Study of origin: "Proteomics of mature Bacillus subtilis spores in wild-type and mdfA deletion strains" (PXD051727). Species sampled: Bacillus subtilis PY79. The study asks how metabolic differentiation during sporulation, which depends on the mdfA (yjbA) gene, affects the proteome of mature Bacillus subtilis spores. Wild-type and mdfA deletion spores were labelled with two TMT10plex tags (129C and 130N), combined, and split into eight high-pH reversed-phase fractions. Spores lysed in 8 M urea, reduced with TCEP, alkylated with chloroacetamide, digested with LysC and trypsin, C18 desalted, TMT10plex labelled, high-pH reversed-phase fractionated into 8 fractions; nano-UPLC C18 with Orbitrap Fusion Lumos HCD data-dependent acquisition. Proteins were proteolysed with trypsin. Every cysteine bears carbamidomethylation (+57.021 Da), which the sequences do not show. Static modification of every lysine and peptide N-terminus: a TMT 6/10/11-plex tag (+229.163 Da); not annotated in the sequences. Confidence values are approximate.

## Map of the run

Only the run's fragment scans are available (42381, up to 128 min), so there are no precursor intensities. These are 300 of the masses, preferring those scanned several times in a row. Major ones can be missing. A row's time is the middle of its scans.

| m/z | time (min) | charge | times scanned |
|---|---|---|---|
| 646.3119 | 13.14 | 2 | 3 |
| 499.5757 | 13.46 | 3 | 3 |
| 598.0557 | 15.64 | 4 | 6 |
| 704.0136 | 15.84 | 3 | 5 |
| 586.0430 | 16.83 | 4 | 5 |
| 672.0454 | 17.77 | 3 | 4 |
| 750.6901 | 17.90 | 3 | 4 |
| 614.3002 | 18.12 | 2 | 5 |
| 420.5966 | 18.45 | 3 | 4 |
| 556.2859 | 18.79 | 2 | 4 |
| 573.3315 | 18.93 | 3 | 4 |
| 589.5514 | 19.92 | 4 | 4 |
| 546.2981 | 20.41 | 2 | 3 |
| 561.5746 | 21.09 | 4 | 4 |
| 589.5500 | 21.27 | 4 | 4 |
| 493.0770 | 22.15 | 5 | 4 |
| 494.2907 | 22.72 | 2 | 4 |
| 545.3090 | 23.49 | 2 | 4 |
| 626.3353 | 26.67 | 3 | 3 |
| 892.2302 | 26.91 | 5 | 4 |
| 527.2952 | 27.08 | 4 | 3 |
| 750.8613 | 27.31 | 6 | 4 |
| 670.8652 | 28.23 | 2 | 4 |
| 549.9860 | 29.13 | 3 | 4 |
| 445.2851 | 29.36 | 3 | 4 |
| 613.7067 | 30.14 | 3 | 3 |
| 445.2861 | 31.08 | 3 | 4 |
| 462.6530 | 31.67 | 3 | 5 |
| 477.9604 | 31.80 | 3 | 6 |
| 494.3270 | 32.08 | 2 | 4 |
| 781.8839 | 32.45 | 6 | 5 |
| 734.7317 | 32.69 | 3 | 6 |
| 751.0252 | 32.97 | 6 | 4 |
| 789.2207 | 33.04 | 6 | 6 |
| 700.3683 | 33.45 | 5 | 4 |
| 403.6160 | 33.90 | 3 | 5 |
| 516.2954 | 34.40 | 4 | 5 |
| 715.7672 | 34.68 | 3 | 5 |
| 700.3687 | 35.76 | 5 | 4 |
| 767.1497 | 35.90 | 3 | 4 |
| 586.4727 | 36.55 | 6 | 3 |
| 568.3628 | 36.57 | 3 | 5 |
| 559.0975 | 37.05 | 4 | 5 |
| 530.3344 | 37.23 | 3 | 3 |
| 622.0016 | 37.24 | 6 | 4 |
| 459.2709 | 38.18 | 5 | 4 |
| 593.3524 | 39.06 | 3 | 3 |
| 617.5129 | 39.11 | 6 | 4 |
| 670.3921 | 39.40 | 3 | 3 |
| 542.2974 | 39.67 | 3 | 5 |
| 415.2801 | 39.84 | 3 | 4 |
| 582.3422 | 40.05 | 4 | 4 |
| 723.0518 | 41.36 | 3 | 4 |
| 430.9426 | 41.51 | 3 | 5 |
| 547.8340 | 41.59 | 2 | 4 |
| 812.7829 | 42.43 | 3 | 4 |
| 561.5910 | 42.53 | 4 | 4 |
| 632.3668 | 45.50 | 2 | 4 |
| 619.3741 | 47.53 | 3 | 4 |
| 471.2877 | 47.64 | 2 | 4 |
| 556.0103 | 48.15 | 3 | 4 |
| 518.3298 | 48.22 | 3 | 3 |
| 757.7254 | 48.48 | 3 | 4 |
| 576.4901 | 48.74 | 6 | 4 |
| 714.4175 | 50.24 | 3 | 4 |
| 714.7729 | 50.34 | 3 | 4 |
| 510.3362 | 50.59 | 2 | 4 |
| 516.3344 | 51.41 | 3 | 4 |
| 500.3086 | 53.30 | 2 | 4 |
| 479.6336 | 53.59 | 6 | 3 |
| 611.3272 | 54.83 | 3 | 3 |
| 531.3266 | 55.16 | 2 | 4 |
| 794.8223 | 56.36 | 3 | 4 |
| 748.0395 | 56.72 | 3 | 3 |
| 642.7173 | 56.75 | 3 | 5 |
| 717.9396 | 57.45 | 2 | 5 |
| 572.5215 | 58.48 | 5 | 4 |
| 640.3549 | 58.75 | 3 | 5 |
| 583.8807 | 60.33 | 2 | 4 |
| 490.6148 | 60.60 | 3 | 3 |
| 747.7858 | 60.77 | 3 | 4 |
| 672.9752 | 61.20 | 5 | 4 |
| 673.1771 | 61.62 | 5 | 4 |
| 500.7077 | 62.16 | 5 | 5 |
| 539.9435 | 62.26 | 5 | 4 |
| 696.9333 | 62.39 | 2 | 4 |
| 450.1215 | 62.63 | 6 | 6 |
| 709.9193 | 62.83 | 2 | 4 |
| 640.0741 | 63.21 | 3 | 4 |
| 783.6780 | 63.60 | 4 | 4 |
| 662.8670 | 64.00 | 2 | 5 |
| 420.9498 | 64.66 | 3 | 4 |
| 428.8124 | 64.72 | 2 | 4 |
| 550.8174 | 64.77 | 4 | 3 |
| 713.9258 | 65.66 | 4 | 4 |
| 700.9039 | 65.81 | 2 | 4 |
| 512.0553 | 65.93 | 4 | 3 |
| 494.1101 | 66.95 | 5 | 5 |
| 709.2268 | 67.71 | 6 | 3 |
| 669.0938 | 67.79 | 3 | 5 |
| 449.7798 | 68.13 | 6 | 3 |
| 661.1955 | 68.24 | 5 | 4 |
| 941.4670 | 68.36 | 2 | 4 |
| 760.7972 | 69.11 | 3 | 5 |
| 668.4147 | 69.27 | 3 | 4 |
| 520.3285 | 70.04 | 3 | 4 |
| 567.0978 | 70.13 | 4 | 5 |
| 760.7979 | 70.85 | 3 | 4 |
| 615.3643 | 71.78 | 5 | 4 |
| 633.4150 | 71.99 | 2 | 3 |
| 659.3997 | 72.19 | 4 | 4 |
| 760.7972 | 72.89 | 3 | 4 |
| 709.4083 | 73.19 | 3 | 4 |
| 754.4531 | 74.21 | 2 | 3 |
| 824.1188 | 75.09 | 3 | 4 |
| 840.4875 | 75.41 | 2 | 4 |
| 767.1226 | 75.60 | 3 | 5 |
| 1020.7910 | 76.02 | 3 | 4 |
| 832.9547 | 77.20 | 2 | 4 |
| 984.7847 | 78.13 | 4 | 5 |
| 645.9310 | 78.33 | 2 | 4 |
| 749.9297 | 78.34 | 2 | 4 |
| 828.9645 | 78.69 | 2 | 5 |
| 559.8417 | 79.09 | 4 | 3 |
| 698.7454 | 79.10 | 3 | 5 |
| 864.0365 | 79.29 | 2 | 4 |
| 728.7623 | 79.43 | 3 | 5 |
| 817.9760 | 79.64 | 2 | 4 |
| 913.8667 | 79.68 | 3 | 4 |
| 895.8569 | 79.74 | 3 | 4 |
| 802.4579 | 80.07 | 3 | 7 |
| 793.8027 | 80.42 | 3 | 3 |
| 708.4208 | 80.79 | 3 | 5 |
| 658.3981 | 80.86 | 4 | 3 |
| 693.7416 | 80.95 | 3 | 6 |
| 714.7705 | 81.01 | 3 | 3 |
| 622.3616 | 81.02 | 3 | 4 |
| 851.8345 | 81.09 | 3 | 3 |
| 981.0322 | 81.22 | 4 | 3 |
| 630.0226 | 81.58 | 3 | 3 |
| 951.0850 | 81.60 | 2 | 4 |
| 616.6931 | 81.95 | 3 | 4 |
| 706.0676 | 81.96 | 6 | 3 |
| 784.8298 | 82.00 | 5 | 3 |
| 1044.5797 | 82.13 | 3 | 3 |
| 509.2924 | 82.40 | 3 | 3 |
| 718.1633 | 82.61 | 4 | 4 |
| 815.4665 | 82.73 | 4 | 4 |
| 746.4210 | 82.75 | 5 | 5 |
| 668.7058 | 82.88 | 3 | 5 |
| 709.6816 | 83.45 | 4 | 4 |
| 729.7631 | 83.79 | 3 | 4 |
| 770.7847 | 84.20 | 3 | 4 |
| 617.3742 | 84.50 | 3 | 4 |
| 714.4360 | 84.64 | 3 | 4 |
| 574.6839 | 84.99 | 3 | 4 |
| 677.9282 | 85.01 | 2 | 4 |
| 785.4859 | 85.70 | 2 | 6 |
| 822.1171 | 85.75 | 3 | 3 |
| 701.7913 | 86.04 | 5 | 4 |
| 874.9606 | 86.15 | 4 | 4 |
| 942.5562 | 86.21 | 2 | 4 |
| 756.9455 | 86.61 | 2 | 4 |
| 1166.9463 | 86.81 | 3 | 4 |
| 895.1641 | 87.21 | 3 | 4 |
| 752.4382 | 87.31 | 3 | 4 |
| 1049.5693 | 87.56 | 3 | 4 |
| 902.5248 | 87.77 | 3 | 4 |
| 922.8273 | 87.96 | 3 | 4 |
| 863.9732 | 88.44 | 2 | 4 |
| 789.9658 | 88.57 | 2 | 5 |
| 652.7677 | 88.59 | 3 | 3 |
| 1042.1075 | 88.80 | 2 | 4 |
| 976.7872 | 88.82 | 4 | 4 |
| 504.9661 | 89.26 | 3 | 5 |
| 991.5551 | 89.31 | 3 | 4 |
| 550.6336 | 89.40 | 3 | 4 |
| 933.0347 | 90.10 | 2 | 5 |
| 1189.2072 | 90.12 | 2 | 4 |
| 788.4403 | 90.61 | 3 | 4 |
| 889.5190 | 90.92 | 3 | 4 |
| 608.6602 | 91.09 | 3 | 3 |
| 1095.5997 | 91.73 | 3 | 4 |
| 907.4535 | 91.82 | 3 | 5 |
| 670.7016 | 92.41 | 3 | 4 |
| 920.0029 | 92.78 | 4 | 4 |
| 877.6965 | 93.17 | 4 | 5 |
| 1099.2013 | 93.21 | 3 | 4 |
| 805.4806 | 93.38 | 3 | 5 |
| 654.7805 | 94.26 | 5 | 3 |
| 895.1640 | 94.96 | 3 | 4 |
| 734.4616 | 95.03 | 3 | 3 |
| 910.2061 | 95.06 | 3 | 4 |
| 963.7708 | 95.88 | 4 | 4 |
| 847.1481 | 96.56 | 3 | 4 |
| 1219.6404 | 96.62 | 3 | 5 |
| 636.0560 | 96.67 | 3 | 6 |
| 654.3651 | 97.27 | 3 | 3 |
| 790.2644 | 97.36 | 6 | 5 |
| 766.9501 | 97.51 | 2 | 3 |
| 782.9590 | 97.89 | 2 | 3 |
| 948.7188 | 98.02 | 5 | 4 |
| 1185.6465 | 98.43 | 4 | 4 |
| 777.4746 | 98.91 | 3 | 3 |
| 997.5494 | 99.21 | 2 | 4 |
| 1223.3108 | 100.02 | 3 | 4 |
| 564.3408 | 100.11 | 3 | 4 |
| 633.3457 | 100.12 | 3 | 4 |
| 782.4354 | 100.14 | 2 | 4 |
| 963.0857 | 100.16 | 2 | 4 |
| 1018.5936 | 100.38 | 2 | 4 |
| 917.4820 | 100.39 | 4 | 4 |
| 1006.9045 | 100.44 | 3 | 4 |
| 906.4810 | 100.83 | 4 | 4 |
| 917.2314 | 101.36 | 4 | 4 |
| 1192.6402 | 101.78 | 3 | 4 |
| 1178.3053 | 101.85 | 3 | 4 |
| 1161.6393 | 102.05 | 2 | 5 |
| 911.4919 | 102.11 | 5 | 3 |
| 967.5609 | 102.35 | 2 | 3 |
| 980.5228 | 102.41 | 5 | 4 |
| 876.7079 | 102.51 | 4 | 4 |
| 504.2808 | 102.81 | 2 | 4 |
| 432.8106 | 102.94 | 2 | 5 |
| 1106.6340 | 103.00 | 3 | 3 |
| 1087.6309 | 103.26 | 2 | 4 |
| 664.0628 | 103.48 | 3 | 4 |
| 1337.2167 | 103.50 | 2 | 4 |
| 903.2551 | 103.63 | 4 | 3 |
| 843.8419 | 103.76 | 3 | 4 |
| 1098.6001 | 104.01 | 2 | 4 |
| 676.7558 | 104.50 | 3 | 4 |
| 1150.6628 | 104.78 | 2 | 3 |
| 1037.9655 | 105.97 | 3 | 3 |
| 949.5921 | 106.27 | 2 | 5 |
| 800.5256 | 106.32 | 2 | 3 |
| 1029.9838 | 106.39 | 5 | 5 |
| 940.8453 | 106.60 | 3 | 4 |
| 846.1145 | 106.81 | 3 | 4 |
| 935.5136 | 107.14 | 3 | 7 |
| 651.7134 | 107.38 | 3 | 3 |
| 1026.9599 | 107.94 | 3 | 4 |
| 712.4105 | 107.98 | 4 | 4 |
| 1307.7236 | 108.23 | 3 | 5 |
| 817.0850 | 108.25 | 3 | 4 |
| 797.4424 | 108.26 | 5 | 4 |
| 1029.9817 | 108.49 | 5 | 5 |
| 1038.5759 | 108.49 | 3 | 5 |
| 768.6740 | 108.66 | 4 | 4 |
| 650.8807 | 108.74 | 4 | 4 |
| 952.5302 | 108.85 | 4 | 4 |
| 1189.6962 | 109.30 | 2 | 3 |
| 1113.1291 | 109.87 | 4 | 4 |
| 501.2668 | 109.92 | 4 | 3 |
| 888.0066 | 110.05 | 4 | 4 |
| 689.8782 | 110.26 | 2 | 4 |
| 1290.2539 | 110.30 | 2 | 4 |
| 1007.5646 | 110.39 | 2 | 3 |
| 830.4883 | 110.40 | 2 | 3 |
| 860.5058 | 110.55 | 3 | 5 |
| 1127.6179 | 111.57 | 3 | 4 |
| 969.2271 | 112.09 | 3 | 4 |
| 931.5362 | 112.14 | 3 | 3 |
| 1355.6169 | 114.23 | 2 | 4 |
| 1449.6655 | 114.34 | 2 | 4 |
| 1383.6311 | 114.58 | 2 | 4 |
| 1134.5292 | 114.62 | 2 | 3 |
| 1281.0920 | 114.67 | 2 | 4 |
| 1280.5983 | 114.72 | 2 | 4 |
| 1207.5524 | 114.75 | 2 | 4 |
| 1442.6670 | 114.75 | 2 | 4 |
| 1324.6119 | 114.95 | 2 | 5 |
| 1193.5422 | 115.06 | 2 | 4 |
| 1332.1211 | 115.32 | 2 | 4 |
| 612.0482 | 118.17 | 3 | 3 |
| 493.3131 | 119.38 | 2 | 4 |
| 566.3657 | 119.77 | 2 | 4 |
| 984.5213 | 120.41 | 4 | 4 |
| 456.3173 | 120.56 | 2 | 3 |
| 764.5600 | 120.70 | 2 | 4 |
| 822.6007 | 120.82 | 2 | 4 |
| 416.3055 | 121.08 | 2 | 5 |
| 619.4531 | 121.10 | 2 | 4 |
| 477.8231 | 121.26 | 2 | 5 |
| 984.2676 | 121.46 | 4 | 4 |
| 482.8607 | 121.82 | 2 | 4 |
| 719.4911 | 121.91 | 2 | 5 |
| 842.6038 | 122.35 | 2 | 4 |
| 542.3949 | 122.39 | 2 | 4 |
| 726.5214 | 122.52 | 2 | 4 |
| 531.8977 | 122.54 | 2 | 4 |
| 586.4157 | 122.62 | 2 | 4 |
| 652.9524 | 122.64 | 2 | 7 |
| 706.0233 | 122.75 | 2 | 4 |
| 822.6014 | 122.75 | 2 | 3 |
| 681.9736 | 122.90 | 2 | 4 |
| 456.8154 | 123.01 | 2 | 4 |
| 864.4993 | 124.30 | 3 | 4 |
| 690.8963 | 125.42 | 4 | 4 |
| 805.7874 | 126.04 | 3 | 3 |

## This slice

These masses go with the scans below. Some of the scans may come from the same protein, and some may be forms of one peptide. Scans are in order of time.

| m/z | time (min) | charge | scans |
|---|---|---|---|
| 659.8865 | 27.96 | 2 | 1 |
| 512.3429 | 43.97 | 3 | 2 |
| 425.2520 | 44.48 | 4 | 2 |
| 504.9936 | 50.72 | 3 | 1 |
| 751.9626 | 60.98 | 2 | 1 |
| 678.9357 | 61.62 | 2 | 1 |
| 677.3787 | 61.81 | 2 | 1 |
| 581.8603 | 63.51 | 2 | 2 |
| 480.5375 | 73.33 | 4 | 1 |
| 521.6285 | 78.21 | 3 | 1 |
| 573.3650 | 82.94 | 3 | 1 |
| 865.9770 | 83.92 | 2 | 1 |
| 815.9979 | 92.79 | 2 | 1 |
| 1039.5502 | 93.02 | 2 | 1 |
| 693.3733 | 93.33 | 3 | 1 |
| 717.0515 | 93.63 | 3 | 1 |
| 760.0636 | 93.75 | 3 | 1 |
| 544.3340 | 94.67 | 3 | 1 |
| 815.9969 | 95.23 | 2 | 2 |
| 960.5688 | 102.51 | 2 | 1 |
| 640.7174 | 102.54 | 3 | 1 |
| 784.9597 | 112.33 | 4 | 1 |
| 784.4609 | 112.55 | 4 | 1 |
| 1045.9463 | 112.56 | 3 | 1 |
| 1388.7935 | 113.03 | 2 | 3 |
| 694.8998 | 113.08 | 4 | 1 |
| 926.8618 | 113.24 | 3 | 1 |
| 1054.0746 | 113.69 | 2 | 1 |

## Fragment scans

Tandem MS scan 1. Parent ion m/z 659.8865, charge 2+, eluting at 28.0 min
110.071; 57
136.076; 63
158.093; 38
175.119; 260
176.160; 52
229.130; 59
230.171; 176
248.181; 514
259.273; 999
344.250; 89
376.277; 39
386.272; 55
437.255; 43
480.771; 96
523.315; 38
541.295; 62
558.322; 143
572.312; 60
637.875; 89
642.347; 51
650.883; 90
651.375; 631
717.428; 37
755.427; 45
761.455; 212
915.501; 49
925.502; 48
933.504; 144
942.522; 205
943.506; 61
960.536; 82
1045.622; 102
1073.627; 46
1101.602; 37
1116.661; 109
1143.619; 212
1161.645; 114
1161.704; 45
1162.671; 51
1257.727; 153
Rank 1: RGDTLTSIAR
Match confidence: firm
Other candidates: none found
Protein: Cortical fragment-lytic enzyme (sleL, P37531)
Identified fragments:
y1-NH3	158.093
y1	175.119
y2-NH3	229.130
whole tag	230.171
b1	386.272
b6++	437.255
b7++	480.771
b3-NH3	541.295
b3	558.322
b4-NH3	642.347
prec-H2O++	650.883
prec-NH3++	651.375
b5-NH3	755.427
y7	761.455
y9-H2O	915.501
y9	933.504
b7-H2O	942.522
b7-NH3	943.506
b7	960.536
a8	1045.622
b8	1073.627

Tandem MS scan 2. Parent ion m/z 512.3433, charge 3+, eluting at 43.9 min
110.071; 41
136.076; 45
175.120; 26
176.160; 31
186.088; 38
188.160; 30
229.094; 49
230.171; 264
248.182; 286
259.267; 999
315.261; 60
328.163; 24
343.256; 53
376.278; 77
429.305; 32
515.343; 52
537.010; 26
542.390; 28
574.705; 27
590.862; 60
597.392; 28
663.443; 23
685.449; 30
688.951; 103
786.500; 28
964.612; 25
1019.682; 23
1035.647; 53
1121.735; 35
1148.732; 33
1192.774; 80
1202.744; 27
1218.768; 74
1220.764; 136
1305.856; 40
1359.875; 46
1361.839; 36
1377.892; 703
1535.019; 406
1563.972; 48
Rank 1: LATSLSKK
Match confidence: good
Other candidates: none found
Protein: UDP-N-acetylenolpyruvoylglucosamine reductase (murB, P18579)
Identified fragments:
whole tag	230.171
a1	315.261
b1	343.256
y1	376.278
b3	515.343
y6	1121.735
y7	1192.774
prec	1535.019

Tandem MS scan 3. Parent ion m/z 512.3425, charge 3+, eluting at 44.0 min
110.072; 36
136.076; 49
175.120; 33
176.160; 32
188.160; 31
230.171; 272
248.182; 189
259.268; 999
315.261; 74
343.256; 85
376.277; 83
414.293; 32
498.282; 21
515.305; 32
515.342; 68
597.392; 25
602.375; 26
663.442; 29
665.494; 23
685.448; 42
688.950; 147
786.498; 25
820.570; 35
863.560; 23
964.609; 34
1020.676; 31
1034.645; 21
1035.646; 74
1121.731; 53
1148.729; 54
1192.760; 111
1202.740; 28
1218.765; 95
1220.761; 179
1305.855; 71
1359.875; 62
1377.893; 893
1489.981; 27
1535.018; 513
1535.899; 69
Same precursor as scan 2 and at about the same time. Shared peaks include that scan's b1, b3, y1, y6 and y7.
Rank 1: LATSLSKK
Match confidence: good
Other candidates: none found
Protein: UDP-N-acetylenolpyruvoylglucosamine reductase (murB, P18579)
Identified fragments:
whole tag	230.171
a1	315.261
b1	343.256
y1	376.277
b2	414.293
b3	515.342
b4	602.375
y3	820.570
y5	1020.676
y6	1121.731
y7	1192.760
prec	1535.018

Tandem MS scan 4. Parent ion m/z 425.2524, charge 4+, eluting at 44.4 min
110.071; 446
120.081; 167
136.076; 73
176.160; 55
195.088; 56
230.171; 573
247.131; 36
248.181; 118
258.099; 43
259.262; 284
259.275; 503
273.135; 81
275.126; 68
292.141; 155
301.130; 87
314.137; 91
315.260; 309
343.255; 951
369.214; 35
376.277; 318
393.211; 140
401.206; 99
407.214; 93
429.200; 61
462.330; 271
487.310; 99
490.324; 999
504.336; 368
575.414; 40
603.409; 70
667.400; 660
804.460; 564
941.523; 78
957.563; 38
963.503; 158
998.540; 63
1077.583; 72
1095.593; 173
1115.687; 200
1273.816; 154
Rank 1: LFIPGHHYQK
Match confidence: firm
Other candidates: none found
Protein: Quinolinate synthase (nadA, Q9KWZ1)
Identified fragments:
immonium H	110.071
immonium F	120.081
immonium Y	136.076
internal GH	195.088
whole tag	230.171
internal HH-CO	247.131
internal HY-CO	273.135
internal HH	275.126
internal PGH	292.141
internal HY	301.130
a1	315.260
b1	343.255
y1	376.277
internal PGHH	429.200
a2	462.330
y2-NH3	487.310
b2	490.324
y2	504.336
a3	575.414
b3	603.409
y3	667.400
y4	804.460
y5	941.523
y6	998.540
y7	1095.593

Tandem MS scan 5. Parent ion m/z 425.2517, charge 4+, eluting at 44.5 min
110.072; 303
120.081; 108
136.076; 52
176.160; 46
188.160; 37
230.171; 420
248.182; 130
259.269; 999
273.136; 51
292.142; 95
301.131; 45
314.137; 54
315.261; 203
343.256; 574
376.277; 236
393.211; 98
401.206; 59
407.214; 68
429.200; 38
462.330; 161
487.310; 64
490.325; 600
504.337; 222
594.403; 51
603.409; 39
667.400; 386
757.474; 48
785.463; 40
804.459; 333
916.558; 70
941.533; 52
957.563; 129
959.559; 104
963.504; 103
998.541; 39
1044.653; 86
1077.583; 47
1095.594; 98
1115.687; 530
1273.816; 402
The same precursor as scan 4 and at about the same time. Recurring here: that scan's b2, b3, y1, y2, y3, y4, y6 and y7.
Rank 1: LFIPGHHYQK
Match confidence: firm
Other candidates: none found
Protein: Quinolinate synthase (nadA, Q9KWZ1)
Identified fragments:
immonium H	110.072
immonium F	120.081
immonium Y	136.076
whole tag	230.171
internal HY-CO	273.136
internal PGH	292.142
internal HY	301.131
a1	315.261
b1	343.256
y1	376.277
internal PGHH	429.200
a2	462.330
y2-NH3	487.310
b2	490.325
y2	504.337
b3	603.409
y3	667.400
y4	804.459
y6	998.541
y7	1095.594

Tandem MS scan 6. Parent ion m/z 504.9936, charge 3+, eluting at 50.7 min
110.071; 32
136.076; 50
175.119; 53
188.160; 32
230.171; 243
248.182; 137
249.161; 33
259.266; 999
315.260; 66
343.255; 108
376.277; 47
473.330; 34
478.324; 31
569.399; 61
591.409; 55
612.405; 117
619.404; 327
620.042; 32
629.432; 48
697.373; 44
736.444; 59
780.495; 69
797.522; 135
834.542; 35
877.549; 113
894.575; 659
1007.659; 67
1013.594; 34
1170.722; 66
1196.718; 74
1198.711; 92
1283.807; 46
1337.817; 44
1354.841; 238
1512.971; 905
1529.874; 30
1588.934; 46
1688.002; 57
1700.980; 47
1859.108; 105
Rank 1: LYIPPAPKR
Match confidence: firm
Other candidates: none found
Protein: Cortical fragment-lytic enzyme (sleL, P37531)
Identified fragments:
immonium Y	136.076
y1	175.119
whole tag	230.171
a1	315.260
b1	343.255
a2	478.324
a3	591.409
y3-NH3	612.405
b3	619.404
y3	629.432
y5-NH3	780.495
y5	797.522
y6-NH3	877.549
y6	894.575
y7	1007.659
y8	1170.722
prec	1512.971

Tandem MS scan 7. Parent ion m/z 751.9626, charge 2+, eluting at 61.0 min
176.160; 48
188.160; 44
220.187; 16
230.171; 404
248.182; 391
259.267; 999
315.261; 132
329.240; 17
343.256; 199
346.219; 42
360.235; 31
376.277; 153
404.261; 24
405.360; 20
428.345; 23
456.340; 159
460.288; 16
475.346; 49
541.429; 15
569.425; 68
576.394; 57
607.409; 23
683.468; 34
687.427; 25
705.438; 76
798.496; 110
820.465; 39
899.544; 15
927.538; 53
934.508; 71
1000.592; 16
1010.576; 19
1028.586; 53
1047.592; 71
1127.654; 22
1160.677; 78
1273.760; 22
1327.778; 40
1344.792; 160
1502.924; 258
Rank 1: ILLNDETVK
Match confidence: firm
Other candidates: none found
Protein: Cortical fragment-lytic enzyme (sleL, P37531)
Identified fragments:
whole tag	230.171
a1	315.261
b1	343.256
y1	376.277
a2	428.345
b2	456.340
y2	475.346
a3	541.429
b3	569.425
y3	576.394
b4	683.468
y4-H2O	687.427
y4	705.438
b5	798.496
y5	820.465
a6	899.544
b6	927.538
y6	934.508
a7	1000.592
b7-H2O	1010.576
b7	1028.586
y7	1047.592
b8	1127.654
y8	1160.677
prec	1502.924

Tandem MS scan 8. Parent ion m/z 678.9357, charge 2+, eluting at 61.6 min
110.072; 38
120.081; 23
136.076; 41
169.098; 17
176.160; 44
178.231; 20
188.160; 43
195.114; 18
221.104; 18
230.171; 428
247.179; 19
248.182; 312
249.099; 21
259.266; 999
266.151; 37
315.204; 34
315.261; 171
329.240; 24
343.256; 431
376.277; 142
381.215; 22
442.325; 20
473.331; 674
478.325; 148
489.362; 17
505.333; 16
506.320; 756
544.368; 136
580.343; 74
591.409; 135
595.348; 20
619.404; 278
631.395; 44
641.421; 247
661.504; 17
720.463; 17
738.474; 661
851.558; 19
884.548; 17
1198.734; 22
Relative to scan 6, this peptide measures about 156.10 Da lighter. Recurring here: scan 6's b1 and b3. Shifted by that mass: scan 6's y3 to 473.331 (y2 here), y5 to 641.421 (y4 here), y6 to 738.474 (y5 here), y7 to 851.558 (y6 here).
Rank 1: LYIPPAPK
Match confidence: firm
Other candidates: none found
Protein: Cortical fragment-lytic enzyme (sleL, P37531)
Identified fragments:
immonium Y	136.076
internal PA	169.098
internal PP	195.114
whole tag	230.171
internal PPA	266.151
a1	315.261
b1	343.256
y1	376.277
y2	473.331
a2	478.325
b2	506.320
y3	544.368
a3	591.409
b3	619.404
y4	641.421
y5	738.474
y6	851.558
b6	884.548

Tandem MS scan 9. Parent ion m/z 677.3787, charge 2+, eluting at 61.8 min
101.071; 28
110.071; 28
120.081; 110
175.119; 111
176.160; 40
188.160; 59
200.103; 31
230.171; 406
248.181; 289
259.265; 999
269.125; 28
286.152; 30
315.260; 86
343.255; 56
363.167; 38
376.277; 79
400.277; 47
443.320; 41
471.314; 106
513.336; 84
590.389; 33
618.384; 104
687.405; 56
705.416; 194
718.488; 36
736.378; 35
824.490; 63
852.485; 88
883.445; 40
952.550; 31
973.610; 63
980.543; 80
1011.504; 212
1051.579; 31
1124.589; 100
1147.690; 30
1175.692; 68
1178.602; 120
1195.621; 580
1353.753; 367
Rank 1: LGAFSFQAQR
Match confidence: firm
Other candidates: none found
Protein: Cortical fragment-lytic enzyme (sleL, P37531)
Identified fragments:
immonium Q	101.071
immonium F	120.081
y1	175.119
whole tag	230.171
y2-NH3	286.152
a1	315.260
b1	343.255
internal SFQ	363.167
b2	400.277
a3	443.320
b3	471.314
a4	590.389
b4	618.384
b5-H2O	687.405
b5	705.416
y6	736.378
a6	824.490
b6	852.485
y7	883.445
a7	952.550
b7	980.543
y9	1011.504
b8	1051.579
prec	1353.753

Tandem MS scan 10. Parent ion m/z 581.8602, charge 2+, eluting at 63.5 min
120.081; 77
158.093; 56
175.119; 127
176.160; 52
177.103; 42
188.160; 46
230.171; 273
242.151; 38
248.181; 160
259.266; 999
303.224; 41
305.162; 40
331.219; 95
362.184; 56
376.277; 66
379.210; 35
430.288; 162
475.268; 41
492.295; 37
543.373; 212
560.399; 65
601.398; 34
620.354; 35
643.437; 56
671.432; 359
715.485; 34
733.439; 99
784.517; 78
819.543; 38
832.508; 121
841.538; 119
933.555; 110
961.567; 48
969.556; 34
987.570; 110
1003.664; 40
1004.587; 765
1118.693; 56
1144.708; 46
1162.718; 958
Rank 1: TVLQIGFR
Match confidence: firm
Other candidates: none found
Protein: Cortical fragment-lytic enzyme (sleL, P37531)
Identified fragments:
immonium F	120.081
y1-NH3	158.093
y1	175.119
whole tag	230.171
a1	303.224
y2-NH3	305.162
b1	331.219
y3-NH3	362.184
y3	379.210
b2	430.288
y4-NH3	475.268
y4	492.295
b3	543.373
y5	620.354
a4	643.437
b4	671.432
y6	733.439
b5	784.517
y7	832.508
b6	841.538
prec	1162.718

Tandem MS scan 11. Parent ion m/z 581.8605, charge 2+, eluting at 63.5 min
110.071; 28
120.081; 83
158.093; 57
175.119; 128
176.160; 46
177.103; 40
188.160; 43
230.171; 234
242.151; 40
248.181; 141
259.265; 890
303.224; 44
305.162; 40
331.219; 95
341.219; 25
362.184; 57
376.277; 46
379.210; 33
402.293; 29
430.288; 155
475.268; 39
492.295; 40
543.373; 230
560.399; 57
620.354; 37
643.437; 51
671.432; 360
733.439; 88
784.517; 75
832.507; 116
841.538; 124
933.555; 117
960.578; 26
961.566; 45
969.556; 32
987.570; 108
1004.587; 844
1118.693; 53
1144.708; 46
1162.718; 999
The same precursor as scan 10 and at about the same time. Shared peaks include that scan's b5, b6, y1, y3, y4, y5, y6 and y7.
Rank 1: TVLQIGFR
Match confidence: firm
Other candidates: none found
Protein: Cortical fragment-lytic enzyme (sleL, P37531)
Identified fragments:
immonium F	120.081
y1-NH3	158.093
y1	175.119
whole tag	230.171
a1	303.224
y2-NH3	305.162
b1	331.219
internal VLQ	341.219
y3-NH3	362.184
y3	379.210
a2	402.293
b2	430.288
y4-NH3	475.268
y4	492.295
b3	543.373
y5	620.354
a4	643.437
b4	671.432
y6	733.439
b5	784.517
y7	832.507
b6	841.538
prec	1162.718

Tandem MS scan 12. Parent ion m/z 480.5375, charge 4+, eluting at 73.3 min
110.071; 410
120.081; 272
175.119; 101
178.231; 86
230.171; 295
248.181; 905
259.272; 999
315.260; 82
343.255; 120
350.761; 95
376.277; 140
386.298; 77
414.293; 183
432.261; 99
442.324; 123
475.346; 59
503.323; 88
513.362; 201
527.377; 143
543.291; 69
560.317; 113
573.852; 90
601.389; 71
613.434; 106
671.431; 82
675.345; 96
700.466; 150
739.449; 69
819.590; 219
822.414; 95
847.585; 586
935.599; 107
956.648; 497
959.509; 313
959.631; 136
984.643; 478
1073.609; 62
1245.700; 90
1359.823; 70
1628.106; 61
Rank 1: KLFHLFDQAVSR
Match confidence: firm
Other candidates: none found
Protein: Sporulation initiation phosphotransferase B (spo0B, P06535)
Identified fragments:
immonium H	110.071
immonium F	120.081
y1	175.119
whole tag	230.171
b2++	350.761
y4	432.261
y5-NH3	543.291
y5	560.317
y6	675.345
a3	819.590
y7	822.414
b3	847.585
a4	956.648
b4	984.643
b7	1359.823

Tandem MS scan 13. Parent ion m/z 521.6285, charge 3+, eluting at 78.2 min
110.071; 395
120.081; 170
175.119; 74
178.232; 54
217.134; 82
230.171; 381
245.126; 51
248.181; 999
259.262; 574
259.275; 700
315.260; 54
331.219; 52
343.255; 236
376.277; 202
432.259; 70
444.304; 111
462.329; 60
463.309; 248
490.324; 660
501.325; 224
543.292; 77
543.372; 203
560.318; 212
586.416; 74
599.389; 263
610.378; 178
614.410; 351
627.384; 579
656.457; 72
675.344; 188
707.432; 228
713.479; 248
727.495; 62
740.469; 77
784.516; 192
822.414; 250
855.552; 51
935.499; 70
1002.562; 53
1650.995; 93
Rank 1: LFHLFDQAVSR as its M+1 isotope
Match confidence: firm
Other candidates: none found
Protein: Sporulation initiation phosphotransferase B (spo0B, P06535)
Identified fragments:
immonium H	110.071
immonium F	120.081
y1	175.119
whole tag	230.171
y2-NH3	245.126
a1	315.260
b1	343.255
y4	432.259
a2	462.329
b2	490.324
y5-NH3	543.292
y5	560.318
a3	599.389
b3	627.384
y6	675.344
b4	740.469
y7	822.414
y8	935.499
b6	1002.562

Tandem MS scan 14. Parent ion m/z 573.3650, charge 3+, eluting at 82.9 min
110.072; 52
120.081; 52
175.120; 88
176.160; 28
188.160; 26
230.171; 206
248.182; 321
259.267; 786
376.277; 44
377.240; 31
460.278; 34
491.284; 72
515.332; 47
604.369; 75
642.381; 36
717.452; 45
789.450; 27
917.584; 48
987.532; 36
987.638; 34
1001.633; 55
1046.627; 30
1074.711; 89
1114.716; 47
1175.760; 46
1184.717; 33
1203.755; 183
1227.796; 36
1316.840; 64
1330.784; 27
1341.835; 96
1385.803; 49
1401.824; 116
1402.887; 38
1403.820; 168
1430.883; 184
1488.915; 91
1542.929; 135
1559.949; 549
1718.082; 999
Rank 1: FNLIKELNLR
Match confidence: firm
Other candidates: none found
Protein: Cortical fragment-lytic enzyme (sleL, P37531)
Identified fragments:
immonium F	120.081
y1	175.120
whole tag	230.171
b1	377.240
b2	491.284
y4	515.332
b3	604.369
b4	717.452
y6	1001.633
b5	1074.711
y7	1114.716
a6	1175.760
b6	1203.755
y8	1227.796
b7	1316.840
y9	1341.835
a8	1402.887
b8	1430.883
prec	1718.082

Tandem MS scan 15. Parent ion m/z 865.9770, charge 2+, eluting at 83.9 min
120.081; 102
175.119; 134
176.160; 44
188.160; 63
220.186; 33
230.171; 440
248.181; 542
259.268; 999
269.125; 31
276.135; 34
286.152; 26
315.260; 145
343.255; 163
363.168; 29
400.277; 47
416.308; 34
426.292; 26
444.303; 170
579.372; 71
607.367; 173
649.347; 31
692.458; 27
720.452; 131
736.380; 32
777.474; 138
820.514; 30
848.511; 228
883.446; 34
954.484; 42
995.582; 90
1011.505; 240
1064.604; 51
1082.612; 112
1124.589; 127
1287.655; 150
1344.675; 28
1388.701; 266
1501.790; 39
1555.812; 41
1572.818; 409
Compared with scan 9, the neutral mass is about 377.20 Da heavier. The peaks in common include scan 9's b1, y1, y6, y7 and y9. Shifted by that mass: scan 9's b2 to 777.474 (b5 here), b3 to 848.511 (b6 here), b4 to 995.582 (b7 here), b5 to 1082.612 (b8 here).
Rank 1: LTYLGAFSFQAQR
Match confidence: firm
Other candidates: none found
Protein: Cortical fragment-lytic enzyme (sleL, P37531)
Identified fragments:
immonium F	120.081
y1	175.119
whole tag	230.171
internal FQ	276.135
y2-NH3	286.152
a1	315.260
b1	343.255
internal SFQ	363.168
a2	416.308
b2-H2O	426.292
b2	444.303
a3	579.372
b3	607.367
y5	649.347
a4	692.458
b4	720.452
y6	736.380
b5	777.474
a6	820.514
b6	848.511
y7	883.446
y8	954.484
b7	995.582
y9	1011.505
b8-H2O	1064.604
b8	1082.612
y10	1124.589
y11	1287.655
y12	1388.701

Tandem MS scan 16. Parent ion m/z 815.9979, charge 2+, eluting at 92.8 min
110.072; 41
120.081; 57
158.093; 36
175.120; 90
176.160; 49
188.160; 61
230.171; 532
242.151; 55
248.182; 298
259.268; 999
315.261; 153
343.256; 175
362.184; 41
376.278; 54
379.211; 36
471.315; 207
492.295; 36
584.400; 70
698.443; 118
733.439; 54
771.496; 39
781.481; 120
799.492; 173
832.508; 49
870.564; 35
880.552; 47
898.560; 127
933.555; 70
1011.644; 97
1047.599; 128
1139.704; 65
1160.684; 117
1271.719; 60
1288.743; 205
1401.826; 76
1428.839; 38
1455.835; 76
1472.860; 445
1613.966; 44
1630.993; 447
Compared with scan 11, this peptide measures about 468.27 Da heavier. Shared peaks include scan 11's y1, y3, y4, y6 and y7. Shifted by that mass: that scan's b1 to 799.492 (b5 here), b2 to 898.560 (b6 here), b3 to 1011.644 (b7 here), b4 to 1139.704 (b8 here).
Rank 1: IQLNTVLQIGFR
Match confidence: firm
Other candidates: none found
Protein: Cortical fragment-lytic enzyme (sleL, P37531)
Identified fragments:
immonium F	120.081
y1-NH3	158.093
y1	175.120
whole tag	230.171
internal QL	242.151
a1	315.261
b1	343.256
y3-NH3	362.184
y3	379.211
b2	471.315
y4	492.295
b3	584.400
b4	698.443
y6	733.439
a5	771.496
b5-H2O	781.481
b5	799.492
y7	832.508
a6	870.564
b6-H2O	880.552
b6	898.560
y8	933.555
b7	1011.644
y9	1047.599
b8	1139.704
y10	1160.684
y11-NH3	1271.719
y11	1288.743
prec	1630.993

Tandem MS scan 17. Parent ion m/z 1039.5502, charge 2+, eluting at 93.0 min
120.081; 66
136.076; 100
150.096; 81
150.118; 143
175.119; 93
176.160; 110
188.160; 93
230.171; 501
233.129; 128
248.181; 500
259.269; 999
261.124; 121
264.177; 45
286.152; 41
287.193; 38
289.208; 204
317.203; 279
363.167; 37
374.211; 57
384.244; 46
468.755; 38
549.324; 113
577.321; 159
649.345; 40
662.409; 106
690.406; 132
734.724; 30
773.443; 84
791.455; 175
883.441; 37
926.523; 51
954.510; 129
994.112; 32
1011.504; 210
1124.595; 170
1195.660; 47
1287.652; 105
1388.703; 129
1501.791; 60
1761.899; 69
Against scan 15, the neutral mass is about 347.15 Da heavier. Recurring here: that scan's y1, y5, y7, y9, y10, y11 and y12. Shifted by that mass: that scan's b1 to 690.406 (b4 here), b2 to 791.455 (b5 here), b3 to 954.510 (b6 here), b6 to 1195.660 (b9 here).
Rank 1: SPYLTYLGAFSFQAQR
Match confidence: firm
Other candidates: none found
Protein: Cortical fragment-lytic enzyme (sleL, P37531)
Identified fragments:
immonium F	120.081
immonium Y	136.076
y1	175.119
whole tag	230.171
internal PY-CO	233.129
internal PY	261.124
y2-NH3	286.152
a1	289.208
b1	317.203
internal SFQ	363.167
y3	374.211
a3	549.324
b3	577.321
y5	649.345
a4	662.409
b4	690.406
b5-H2O	773.443
b5	791.455
y7	883.441
a6	926.523
b6	954.510
y9	1011.504
y10	1124.595
b9	1195.660
y11	1287.652
y12	1388.703
y13	1501.791
y15	1761.899

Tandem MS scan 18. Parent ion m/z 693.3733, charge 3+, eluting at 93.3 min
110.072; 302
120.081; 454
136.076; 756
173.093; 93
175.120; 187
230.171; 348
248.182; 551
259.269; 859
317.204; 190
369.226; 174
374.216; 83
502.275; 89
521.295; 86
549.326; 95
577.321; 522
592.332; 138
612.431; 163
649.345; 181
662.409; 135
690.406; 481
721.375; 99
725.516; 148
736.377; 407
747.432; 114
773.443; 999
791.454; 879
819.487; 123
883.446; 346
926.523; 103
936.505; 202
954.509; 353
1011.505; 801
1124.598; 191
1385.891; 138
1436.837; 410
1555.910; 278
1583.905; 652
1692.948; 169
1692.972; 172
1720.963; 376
Same neutral mass as scan 17, at another charge and at about the same time. The peaks in common include that scan's b4, b5, b6, y1, y3, y5, y7 and y9.
Rank 1: SPYLTYLGAFSFQAQR
Match confidence: good
Other candidates: none found
Protein: Cortical fragment-lytic enzyme (sleL, P37531)
Identified fragments:
immonium F	120.081
immonium Y	136.076
y1	175.120
whole tag	230.171
b1	317.204
y3	374.216
y4	502.275
a3	549.326
b3	577.321
y5	649.345
a4	662.409
b4	690.406
y6	736.377
b5-H2O	773.443
b5	791.454
y7	883.446
a6	926.523
b6-H2O	936.505
b6	954.509
y9	1011.505

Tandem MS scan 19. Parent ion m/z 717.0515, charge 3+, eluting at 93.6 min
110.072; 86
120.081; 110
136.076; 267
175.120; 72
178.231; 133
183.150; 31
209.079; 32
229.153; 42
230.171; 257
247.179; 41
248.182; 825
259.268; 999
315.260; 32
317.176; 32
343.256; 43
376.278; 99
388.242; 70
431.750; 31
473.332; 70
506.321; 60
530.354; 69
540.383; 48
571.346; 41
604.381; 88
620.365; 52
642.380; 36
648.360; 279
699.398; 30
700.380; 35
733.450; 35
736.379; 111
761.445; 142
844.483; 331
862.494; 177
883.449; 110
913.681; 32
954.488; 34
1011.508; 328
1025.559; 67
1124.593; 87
Against scan 18, the neutral mass is about 71.03 Da heavier. The peaks in common include scan 18's y1, y6, y7 and y9. Shifted by that mass: scan 18's b1 to 388.242 (b2 here), b3 to 648.360 (b4 here), b4 to 761.445 (b5 here), b5 to 862.494 (b6 here), b6 to 1025.559 (b7 here).
Rank 1: ASPYLTYLGAFSFQAQR
Match confidence: firm
Other candidates: none found
Protein: Cortical fragment-lytic enzyme (sleL, P37531)
Identified fragments:
immonium F	120.081
immonium Y	136.076
y1	175.120
whole tag	230.171
b2	388.242
a4	620.365
b4	648.360
a5	733.450
y6	736.379
b5	761.445
b6-H2O	844.483
b6	862.494
y7	883.449
y8	954.488
y9	1011.508
b7	1025.559
y10	1124.593

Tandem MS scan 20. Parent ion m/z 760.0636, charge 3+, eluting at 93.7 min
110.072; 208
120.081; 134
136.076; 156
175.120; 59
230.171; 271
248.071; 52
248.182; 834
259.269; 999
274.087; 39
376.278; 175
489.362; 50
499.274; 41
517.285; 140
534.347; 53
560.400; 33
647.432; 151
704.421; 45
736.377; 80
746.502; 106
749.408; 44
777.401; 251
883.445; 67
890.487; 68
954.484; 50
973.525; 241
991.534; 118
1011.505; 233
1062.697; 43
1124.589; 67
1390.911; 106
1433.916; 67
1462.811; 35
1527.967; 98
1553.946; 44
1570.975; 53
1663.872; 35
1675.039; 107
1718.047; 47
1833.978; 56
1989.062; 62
Compared with scan 19, this peptide measures about 129.04 Da heavier. Shared peaks include scan 19's y1, y6, y7, y8, y9 and y10. Shifted by that mass: that scan's b2 to 517.285 (b3 here), b4 to 777.401 (b5 here), b5 to 890.487 (b6 here), b6 to 991.534 (b7 here).
Rank 1: EASPYLTYLGAFSFQAQR
Match confidence: firm
Other candidates: none found
Protein: Cortical fragment-lytic enzyme (sleL, P37531)
Identified fragments:
immonium F	120.081
immonium Y	136.076
y1	175.120
whole tag	230.171
b3-H2O	499.274
b3	517.285
y6	736.377
a5	749.408
b5	777.401
y7	883.445
b6	890.487
y8	954.484
b7-H2O	973.525
b7	991.534
y9	1011.505
y10	1124.589

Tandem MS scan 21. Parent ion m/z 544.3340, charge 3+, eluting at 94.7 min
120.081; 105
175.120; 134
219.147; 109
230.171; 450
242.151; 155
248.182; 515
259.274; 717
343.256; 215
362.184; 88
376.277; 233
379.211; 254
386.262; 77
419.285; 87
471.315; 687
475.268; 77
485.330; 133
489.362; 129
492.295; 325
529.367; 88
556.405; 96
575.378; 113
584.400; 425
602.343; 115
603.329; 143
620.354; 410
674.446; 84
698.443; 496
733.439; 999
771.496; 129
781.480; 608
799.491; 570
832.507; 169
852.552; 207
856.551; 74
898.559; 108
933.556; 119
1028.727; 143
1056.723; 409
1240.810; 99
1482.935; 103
Same neutral mass as scan 16, at another charge, but 2 min later. Shared peaks include scan 16's b5, b6, y1, y3, y4, y6, y7 and y8.
Rank 1: IQLNTVLQIGFR
Match confidence: firm
Other candidates: none found
Protein: Cortical fragment-lytic enzyme (sleL, P37531)
Identified fragments:
immonium F	120.081
y1	175.120
whole tag	230.171
internal QL	242.151
b1	343.256
y3-NH3	362.184
y3	379.211
b2	471.315
y4-NH3	475.268
y4	492.295
a3	556.405
b3	584.400
y5-NH3	603.329
y5	620.354
b4	698.443
y6	733.439
a5	771.496
b5-H2O	781.480
b5	799.491
y7	832.507
b6	898.559
y8	933.556

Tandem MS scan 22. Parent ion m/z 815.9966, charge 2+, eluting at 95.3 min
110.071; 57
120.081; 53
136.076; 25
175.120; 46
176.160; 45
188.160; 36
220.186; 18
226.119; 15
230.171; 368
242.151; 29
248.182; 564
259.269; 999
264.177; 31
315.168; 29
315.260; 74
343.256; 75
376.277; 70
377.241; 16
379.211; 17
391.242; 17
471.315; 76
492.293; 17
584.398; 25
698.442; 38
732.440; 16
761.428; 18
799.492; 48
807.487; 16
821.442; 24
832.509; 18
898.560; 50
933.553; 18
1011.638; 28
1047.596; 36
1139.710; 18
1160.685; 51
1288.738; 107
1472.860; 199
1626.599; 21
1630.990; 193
The same neutral mass as scan 21, in a different charge state. Shared peaks include that scan's b4, b5, b6, y1, y3, y4, y7 and y8.
Rank 1: IQLNTVLQIGFR
Match confidence: firm
Other candidates: none found
Protein: Cortical fragment-lytic enzyme (sleL, P37531)
Identified fragments:
immonium F	120.081
y1	175.120
whole tag	230.171
internal NTV	315.168
a1	315.260
b1	343.256
y3	379.211
b2	471.315
y4	492.293
b3	584.398
b4	698.442
b5	799.492
prec-NH3++	807.487
y7	832.509
b6	898.560
y8	933.553
b7	1011.638
y9	1047.596
b8	1139.710
y10	1160.685
y11	1288.738
prec	1630.990

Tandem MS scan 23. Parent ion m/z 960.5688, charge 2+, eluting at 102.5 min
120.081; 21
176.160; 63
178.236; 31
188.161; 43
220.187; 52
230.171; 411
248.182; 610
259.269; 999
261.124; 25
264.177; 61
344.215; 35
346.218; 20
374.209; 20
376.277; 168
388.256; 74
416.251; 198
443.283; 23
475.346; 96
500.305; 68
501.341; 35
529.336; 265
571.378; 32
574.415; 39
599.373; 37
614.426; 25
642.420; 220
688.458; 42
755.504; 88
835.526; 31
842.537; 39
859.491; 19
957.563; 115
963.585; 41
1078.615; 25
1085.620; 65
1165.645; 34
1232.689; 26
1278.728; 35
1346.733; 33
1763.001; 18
Rank 1: WLLLSDQFNVVK
Match confidence: firm
Other candidates: none found
Protein: Cortical fragment-lytic enzyme (sleL, P37531)
Identified fragments:
immonium F	120.081
whole tag	230.171
y1	376.277
a1	388.256
b1	416.251
y2	475.346
a2	501.341
b2	529.336
y3	574.415
a3	614.426
b3	642.420
y4	688.458
b4	755.504
y5	835.526
b5	842.537
b6	957.563
y6	963.585
y7	1078.615
b7	1085.620
y8	1165.645
b8	1232.689
y9	1278.728
b9	1346.733

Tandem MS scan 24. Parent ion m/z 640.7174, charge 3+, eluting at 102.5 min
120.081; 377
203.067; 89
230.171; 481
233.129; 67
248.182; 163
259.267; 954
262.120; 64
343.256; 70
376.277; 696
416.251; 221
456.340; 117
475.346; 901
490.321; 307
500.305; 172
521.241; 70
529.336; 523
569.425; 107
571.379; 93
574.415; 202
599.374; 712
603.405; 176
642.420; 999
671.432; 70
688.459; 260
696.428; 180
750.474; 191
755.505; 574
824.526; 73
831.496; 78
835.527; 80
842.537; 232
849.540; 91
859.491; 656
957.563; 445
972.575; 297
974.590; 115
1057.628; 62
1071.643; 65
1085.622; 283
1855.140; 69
Same neutral mass as scan 23, in a different charge state and at about the same time. Recurring here: that scan's b5, b6, b7, y1, y2, y3, y4 and y5.
Rank 1: WLLLSDQFNVVK
Match confidence: firm
Other candidates: none found
Protein: Cortical fragment-lytic enzyme (sleL, P37531)
Identified fragments:
immonium F	120.081
internal SD	203.067
whole tag	230.171
internal FN	262.120
y1	376.277
b1	416.251
y2	475.346
b2	529.336
y3	574.415
b3	642.420
y4-NH3	671.432
y4	688.459
b4	755.505
b5-H2O	824.526
y5	835.527
b5	842.537
b6	957.563
a7	1057.628
b7	1085.622

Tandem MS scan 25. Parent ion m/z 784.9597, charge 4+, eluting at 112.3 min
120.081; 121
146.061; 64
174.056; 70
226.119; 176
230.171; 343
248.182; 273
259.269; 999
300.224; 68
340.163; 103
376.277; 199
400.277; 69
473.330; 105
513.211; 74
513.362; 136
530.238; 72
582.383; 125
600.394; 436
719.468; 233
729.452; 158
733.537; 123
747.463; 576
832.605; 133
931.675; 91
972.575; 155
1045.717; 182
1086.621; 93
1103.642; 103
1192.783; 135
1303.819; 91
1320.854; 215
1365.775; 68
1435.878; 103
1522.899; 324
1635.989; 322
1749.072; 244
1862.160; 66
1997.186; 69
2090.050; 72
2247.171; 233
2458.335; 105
Rank 1: LGLSFPQNWLLLSDQFNVVKK as its M+3 isotope
Match confidence: fair
Other candidates: LGLSFPQN[Deamidated]WLLLSDQFNVVKK as its M+2 isotope [speculative]
Either deamidation, or the instrument picked a heavier isotope.
Protein: Cortical fragment-lytic enzyme (sleL, P37531)
Identified fragments (first sequence):
immonium F	120.081
internal PQ	226.119
whole tag	230.171
internal PQN	340.163
y1	376.277
b2	400.277
b3	513.362
b4-H2O	582.383
b4	600.394
a5	719.468
b5-H2O	729.452
y2	733.537
b5	747.463
y3	832.605
y4	931.675
b7	972.575
y5	1045.717
b8	1086.621
y6	1192.783
y7-NH3	1303.819
y7	1320.854
y8	1435.878
y9	1522.899
y10	1635.989
y11	1749.072
y12	1862.160

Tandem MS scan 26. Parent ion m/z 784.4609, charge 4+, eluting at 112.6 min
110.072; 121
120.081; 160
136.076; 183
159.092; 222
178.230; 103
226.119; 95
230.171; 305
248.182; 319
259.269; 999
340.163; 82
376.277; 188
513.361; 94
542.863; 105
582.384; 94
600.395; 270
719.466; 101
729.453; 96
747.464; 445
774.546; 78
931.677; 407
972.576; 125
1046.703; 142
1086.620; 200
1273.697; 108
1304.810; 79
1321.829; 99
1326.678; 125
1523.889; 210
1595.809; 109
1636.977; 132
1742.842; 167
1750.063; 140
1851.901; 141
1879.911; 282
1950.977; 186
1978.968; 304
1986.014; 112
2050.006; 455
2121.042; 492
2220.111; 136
Rank 1: LGLSFPQNWLLLSDQFN[Deamidated]VVKK
Match confidence: firm
Other candidates: none found
Protein: Cortical fragment-lytic enzyme (sleL, P37531)
Identified fragments:
immonium F	120.081
immonium W	159.092
whole tag	230.171
internal PQN	340.163
y1	376.277
b3	513.361
b4-H2O	582.384
b4	600.395
a5	719.466
b5-H2O	729.453
b5	747.464
y4	931.677
b7	972.576
y5	1046.703
b8	1086.620
y7-NH3	1304.810
y7	1321.829
y9	1523.889
y10	1636.977
y11	1750.063

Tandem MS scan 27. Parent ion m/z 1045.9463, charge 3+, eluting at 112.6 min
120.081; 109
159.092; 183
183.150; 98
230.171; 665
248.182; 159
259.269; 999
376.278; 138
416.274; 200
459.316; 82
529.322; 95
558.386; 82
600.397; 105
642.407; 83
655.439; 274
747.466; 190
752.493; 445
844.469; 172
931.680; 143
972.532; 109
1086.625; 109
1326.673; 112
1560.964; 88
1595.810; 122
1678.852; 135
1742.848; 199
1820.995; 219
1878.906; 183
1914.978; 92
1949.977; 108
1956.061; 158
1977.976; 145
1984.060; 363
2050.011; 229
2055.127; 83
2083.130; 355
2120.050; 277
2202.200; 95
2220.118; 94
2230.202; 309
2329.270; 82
Rank 1: LGLSFPQNWLLLSDQFN[Deamidated]VVKK as its M+1 isotope
Match confidence: fair
Other candidates: LGLSFPQNWLLLSDQ[Deamidated]FNVVKK as its M+1 isotope [speculative]; LGLSFPQNWLLLSDQFNVVKK as its M+2 isotope [speculative]
Either deamidation, or the instrument picked a heavier isotope.
Protein: Cortical fragment-lytic enzyme (sleL, P37531)
Identified fragments (first sequence):
immonium F	120.081
immonium W	159.092
whole tag	230.171
y1	376.278
b4	600.397
b5	747.466
y4	931.680
b8	1086.625

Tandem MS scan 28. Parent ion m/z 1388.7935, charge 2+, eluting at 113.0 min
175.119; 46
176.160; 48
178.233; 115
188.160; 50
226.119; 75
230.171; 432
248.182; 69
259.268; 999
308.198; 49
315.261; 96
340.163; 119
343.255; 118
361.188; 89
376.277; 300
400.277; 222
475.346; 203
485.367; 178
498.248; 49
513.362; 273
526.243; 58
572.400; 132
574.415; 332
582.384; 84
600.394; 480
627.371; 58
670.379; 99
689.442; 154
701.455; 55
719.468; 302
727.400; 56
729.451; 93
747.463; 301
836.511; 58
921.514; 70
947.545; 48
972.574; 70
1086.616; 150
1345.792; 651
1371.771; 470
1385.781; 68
Compared with scan 24, this peptide measures about 856.44 Da heavier. Shared peaks include that scan's y1, y2 and y3. Moved by the same mass: scan 24's b2 to 1385.781 (b10 here).
Rank 1: LGLSFPQNWLLLSDQFNVVK
Match confidence: firm
Other candidates: none found
Protein: Cortical fragment-lytic enzyme (sleL, P37531)
Identified fragments:
internal PQ	226.119
whole tag	230.171
a1	315.261
internal PQN	340.163
b1	343.255
internal FNV	361.188
y1	376.277
b2	400.277
y2	475.346
a3	485.367
b3	513.362
internal PQNW	526.243
a4	572.400
y3	574.415
b4-H2O	582.384
b4	600.394
a5	719.468
b5-H2O	729.451
b5	747.463
b7	972.574
b8	1086.616
b10	1385.781

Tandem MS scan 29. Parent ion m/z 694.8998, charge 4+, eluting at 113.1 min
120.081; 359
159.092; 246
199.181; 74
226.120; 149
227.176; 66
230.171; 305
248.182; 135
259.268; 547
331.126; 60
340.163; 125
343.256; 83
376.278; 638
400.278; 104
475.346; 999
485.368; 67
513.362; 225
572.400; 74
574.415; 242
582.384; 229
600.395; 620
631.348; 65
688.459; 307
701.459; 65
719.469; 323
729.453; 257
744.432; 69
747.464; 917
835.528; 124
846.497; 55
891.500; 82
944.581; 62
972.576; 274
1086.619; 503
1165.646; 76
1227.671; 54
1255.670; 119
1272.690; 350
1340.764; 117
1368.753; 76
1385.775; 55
Same neutral mass as scan 28, in a different charge state and at about the same time. Shared peaks include that scan's b4, b5, b7, b8, b10, y1, y2 and y3.
Rank 1: LGLSFPQNWLLLSDQFNVVK
Match confidence: firm
Other candidates: none found
Protein: Cortical fragment-lytic enzyme (sleL, P37531)
Identified fragments:
immonium F	120.081
immonium W	159.092
internal LL-CO	199.181
internal PQ	226.120
internal LL	227.176
whole tag	230.171
internal SDQ	331.126
internal PQN	340.163
b1	343.256
y1	376.278
b2	400.278
y2	475.346
a3	485.368
b3	513.362
a4	572.400
y3	574.415
b4-H2O	582.384
b4	600.395
y4	688.459
a5	719.469
b5-H2O	729.453
b5	747.464
y5	835.528
a7	944.581
b7	972.576
b8	1086.619
y8	1165.646
b9-NH3	1255.670
b9	1272.690
b10-NH3	1368.753
b10	1385.775

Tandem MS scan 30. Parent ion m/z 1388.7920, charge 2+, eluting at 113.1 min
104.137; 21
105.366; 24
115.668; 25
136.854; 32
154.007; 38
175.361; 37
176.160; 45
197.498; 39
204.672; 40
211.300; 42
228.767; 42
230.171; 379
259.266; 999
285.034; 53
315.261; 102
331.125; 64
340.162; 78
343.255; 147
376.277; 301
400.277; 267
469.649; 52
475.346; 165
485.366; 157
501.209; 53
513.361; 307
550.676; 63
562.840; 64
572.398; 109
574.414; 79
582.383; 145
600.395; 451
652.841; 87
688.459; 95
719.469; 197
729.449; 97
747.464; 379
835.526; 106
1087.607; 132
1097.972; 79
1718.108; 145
The same neutral mass as scan 29, at another charge and at about the same time. Shared peaks include that scan's b3, b4, b5, y1, y2, y3, y4 and y5.
Rank 1: LGLSFPQNWLLLSDQFNVVK
Match confidence: firm
Other candidates: none found
Protein: Cortical fragment-lytic enzyme (sleL, P37531)
Identified fragments:
whole tag	230.171
a1	315.261
internal SDQ	331.125
internal PQN	340.162
b1	343.255
y1	376.277
b2	400.277
y2	475.346
a3	485.366
b3	513.361
a4	572.398
y3	574.414
b4-H2O	582.383
b4	600.395
y4	688.459
a5	719.469
b5-H2O	729.449
b5	747.464
y5	835.526

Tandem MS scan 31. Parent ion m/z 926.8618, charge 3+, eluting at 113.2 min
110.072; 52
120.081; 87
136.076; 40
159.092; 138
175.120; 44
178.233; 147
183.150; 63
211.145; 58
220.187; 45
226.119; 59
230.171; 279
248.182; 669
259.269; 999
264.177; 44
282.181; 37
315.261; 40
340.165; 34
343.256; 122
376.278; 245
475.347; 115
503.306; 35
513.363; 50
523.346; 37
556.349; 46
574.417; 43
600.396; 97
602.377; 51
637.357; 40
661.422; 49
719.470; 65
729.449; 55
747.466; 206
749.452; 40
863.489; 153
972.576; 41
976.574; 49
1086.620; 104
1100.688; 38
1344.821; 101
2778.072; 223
Rank 1: LGLSFPQNWLLLSDQFN[Deamidated]VVK as its M+1 isotope
Match confidence: tentative
Other candidates: LGLSFPQNWLLLSDQFNVVK as its M+2 isotope [speculative]; LGLSFPQNWLLLSDQ[Deamidated]FNVVK as its M+1 isotope [speculative]
Either deamidation, or the instrument picked a heavier isotope.
Protein: Cortical fragment-lytic enzyme (sleL, P37531)
Identified fragments (first sequence):
immonium F	120.081
immonium W	159.092
whole tag	230.171
a1	315.261
internal PQN	340.165
b1	343.256
y1	376.278
y2	475.347
b3	513.363
y3	574.417
b4	600.396
a5	719.470
b5-H2O	729.449
b5	747.466
b7	972.576
b8	1086.620

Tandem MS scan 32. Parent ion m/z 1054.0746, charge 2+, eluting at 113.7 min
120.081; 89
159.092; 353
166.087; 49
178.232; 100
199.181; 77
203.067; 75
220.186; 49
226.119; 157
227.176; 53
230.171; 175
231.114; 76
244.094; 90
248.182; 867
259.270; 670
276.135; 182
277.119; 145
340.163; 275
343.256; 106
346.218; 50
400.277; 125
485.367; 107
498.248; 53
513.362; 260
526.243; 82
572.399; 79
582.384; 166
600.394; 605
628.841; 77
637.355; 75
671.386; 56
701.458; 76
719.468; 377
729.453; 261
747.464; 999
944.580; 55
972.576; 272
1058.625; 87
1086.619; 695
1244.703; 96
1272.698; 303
Compared with scan 30, the neutral mass is about 669.43 Da lighter. The peaks in common include that scan's b1, b2, b3, b4 and b5. Moved by the same mass: that scan's y5 to 166.087 (y1 here).
Rank 1: LGLSFPQNWLLLSDQF
Match confidence: firm
Other candidates: none found
Protein: Cortical fragment-lytic enzyme (sleL, P37531)
Identified fragments:
immonium F	120.081
immonium W	159.092
y1	166.087
internal LL-CO	199.181
internal SD	203.067
internal PQ	226.119
internal LL	227.176
whole tag	230.171
internal DQ	244.094
y2-H2O	276.135
y2-NH3	277.119
internal PQN	340.163
b1	343.256
b2	400.277
a3	485.367
b3	513.362
internal PQNW	526.243
a4	572.399
b4-H2O	582.384
b4	600.394
a5	719.468
b5-H2O	729.453
b5	747.464
a7	944.580
b7	972.576
a8	1058.625
b8	1086.619
a9	1244.703
b9	1272.698

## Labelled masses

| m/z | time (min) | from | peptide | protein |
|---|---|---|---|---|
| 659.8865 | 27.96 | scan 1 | RGDTLTSIAR | sleL |
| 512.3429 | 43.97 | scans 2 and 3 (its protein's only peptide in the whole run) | LATSLSKK | murB (rests on one peptide) |
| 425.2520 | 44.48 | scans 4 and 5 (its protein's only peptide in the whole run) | LFIPGHHYQK | nadA (rests on one peptide) |
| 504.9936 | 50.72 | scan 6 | LYIPPAPKR | sleL |
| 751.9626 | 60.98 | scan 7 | ILLNDETVK | sleL |
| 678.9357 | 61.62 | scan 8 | LYIPPAPK | sleL |
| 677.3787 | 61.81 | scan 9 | LGAFSFQAQR | sleL |
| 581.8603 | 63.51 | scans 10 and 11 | TVLQIGFR | sleL |
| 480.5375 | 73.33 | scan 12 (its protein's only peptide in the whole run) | KLFHLFDQAVSR | spo0B (rests on one peptide) |
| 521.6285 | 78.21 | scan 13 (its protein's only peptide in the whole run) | LFHLFDQAVSR as its M+1 isotope | spo0B (rests on one peptide) |
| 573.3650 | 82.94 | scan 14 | FNLIKELNLR | sleL |
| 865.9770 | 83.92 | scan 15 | LTYLGAFSFQAQR | sleL |
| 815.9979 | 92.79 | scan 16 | IQLNTVLQIGFR | sleL |
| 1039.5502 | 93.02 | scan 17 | SPYLTYLGAFSFQAQR | sleL |
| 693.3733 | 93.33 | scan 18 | SPYLTYLGAFSFQAQR | sleL |
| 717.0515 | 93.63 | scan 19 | ASPYLTYLGAFSFQAQR | sleL |
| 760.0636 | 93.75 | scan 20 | EASPYLTYLGAFSFQAQR | sleL |
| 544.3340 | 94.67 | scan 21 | IQLNTVLQIGFR | sleL |
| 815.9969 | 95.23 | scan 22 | IQLNTVLQIGFR | sleL |
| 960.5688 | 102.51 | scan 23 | WLLLSDQFNVVK | sleL |
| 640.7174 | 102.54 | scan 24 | WLLLSDQFNVVK | sleL |
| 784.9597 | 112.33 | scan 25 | LGLSFPQNWLLLSDQFNVVKK as its M+3 isotope (uncertain) | sleL |
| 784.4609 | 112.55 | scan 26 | LGLSFPQNWLLLSDQFN[Deamidated]VVKK | sleL |
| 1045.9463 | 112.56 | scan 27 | LGLSFPQNWLLLSDQFN[Deamidated]VVKK as its M+1 isotope (uncertain) | sleL |
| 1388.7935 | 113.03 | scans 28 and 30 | LGLSFPQNWLLLSDQFNVVK | sleL |
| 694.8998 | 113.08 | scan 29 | LGLSFPQNWLLLSDQFNVVK | sleL |
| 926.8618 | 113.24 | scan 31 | LGLSFPQNWLLLSDQFN[Deamidated]VVK as its M+1 isotope (uncertain) | sleL |
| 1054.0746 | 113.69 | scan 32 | LGLSFPQNWLLLSDQF | sleL |

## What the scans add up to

- Scans 1, 6, 7, 8, 9, 10, 11, 14, 15, 16, 17, 18, 19, 20, 21, 22, 23, 24, 25, 26, 27, 28, 29, 30, 31 and 32: 16 peptides of Cortical fragment-lytic enzyme (sleL, P37531). These scans cover residues 57-66, 81-101, 126-143, 185-193, 392-401 and 408-428 of its 431 residues.
- Scans 12 and 13: 2 peptides of Sporulation initiation phosphotransferase B (spo0B, P06535). These scans cover residues 116-127 of its 192 residues.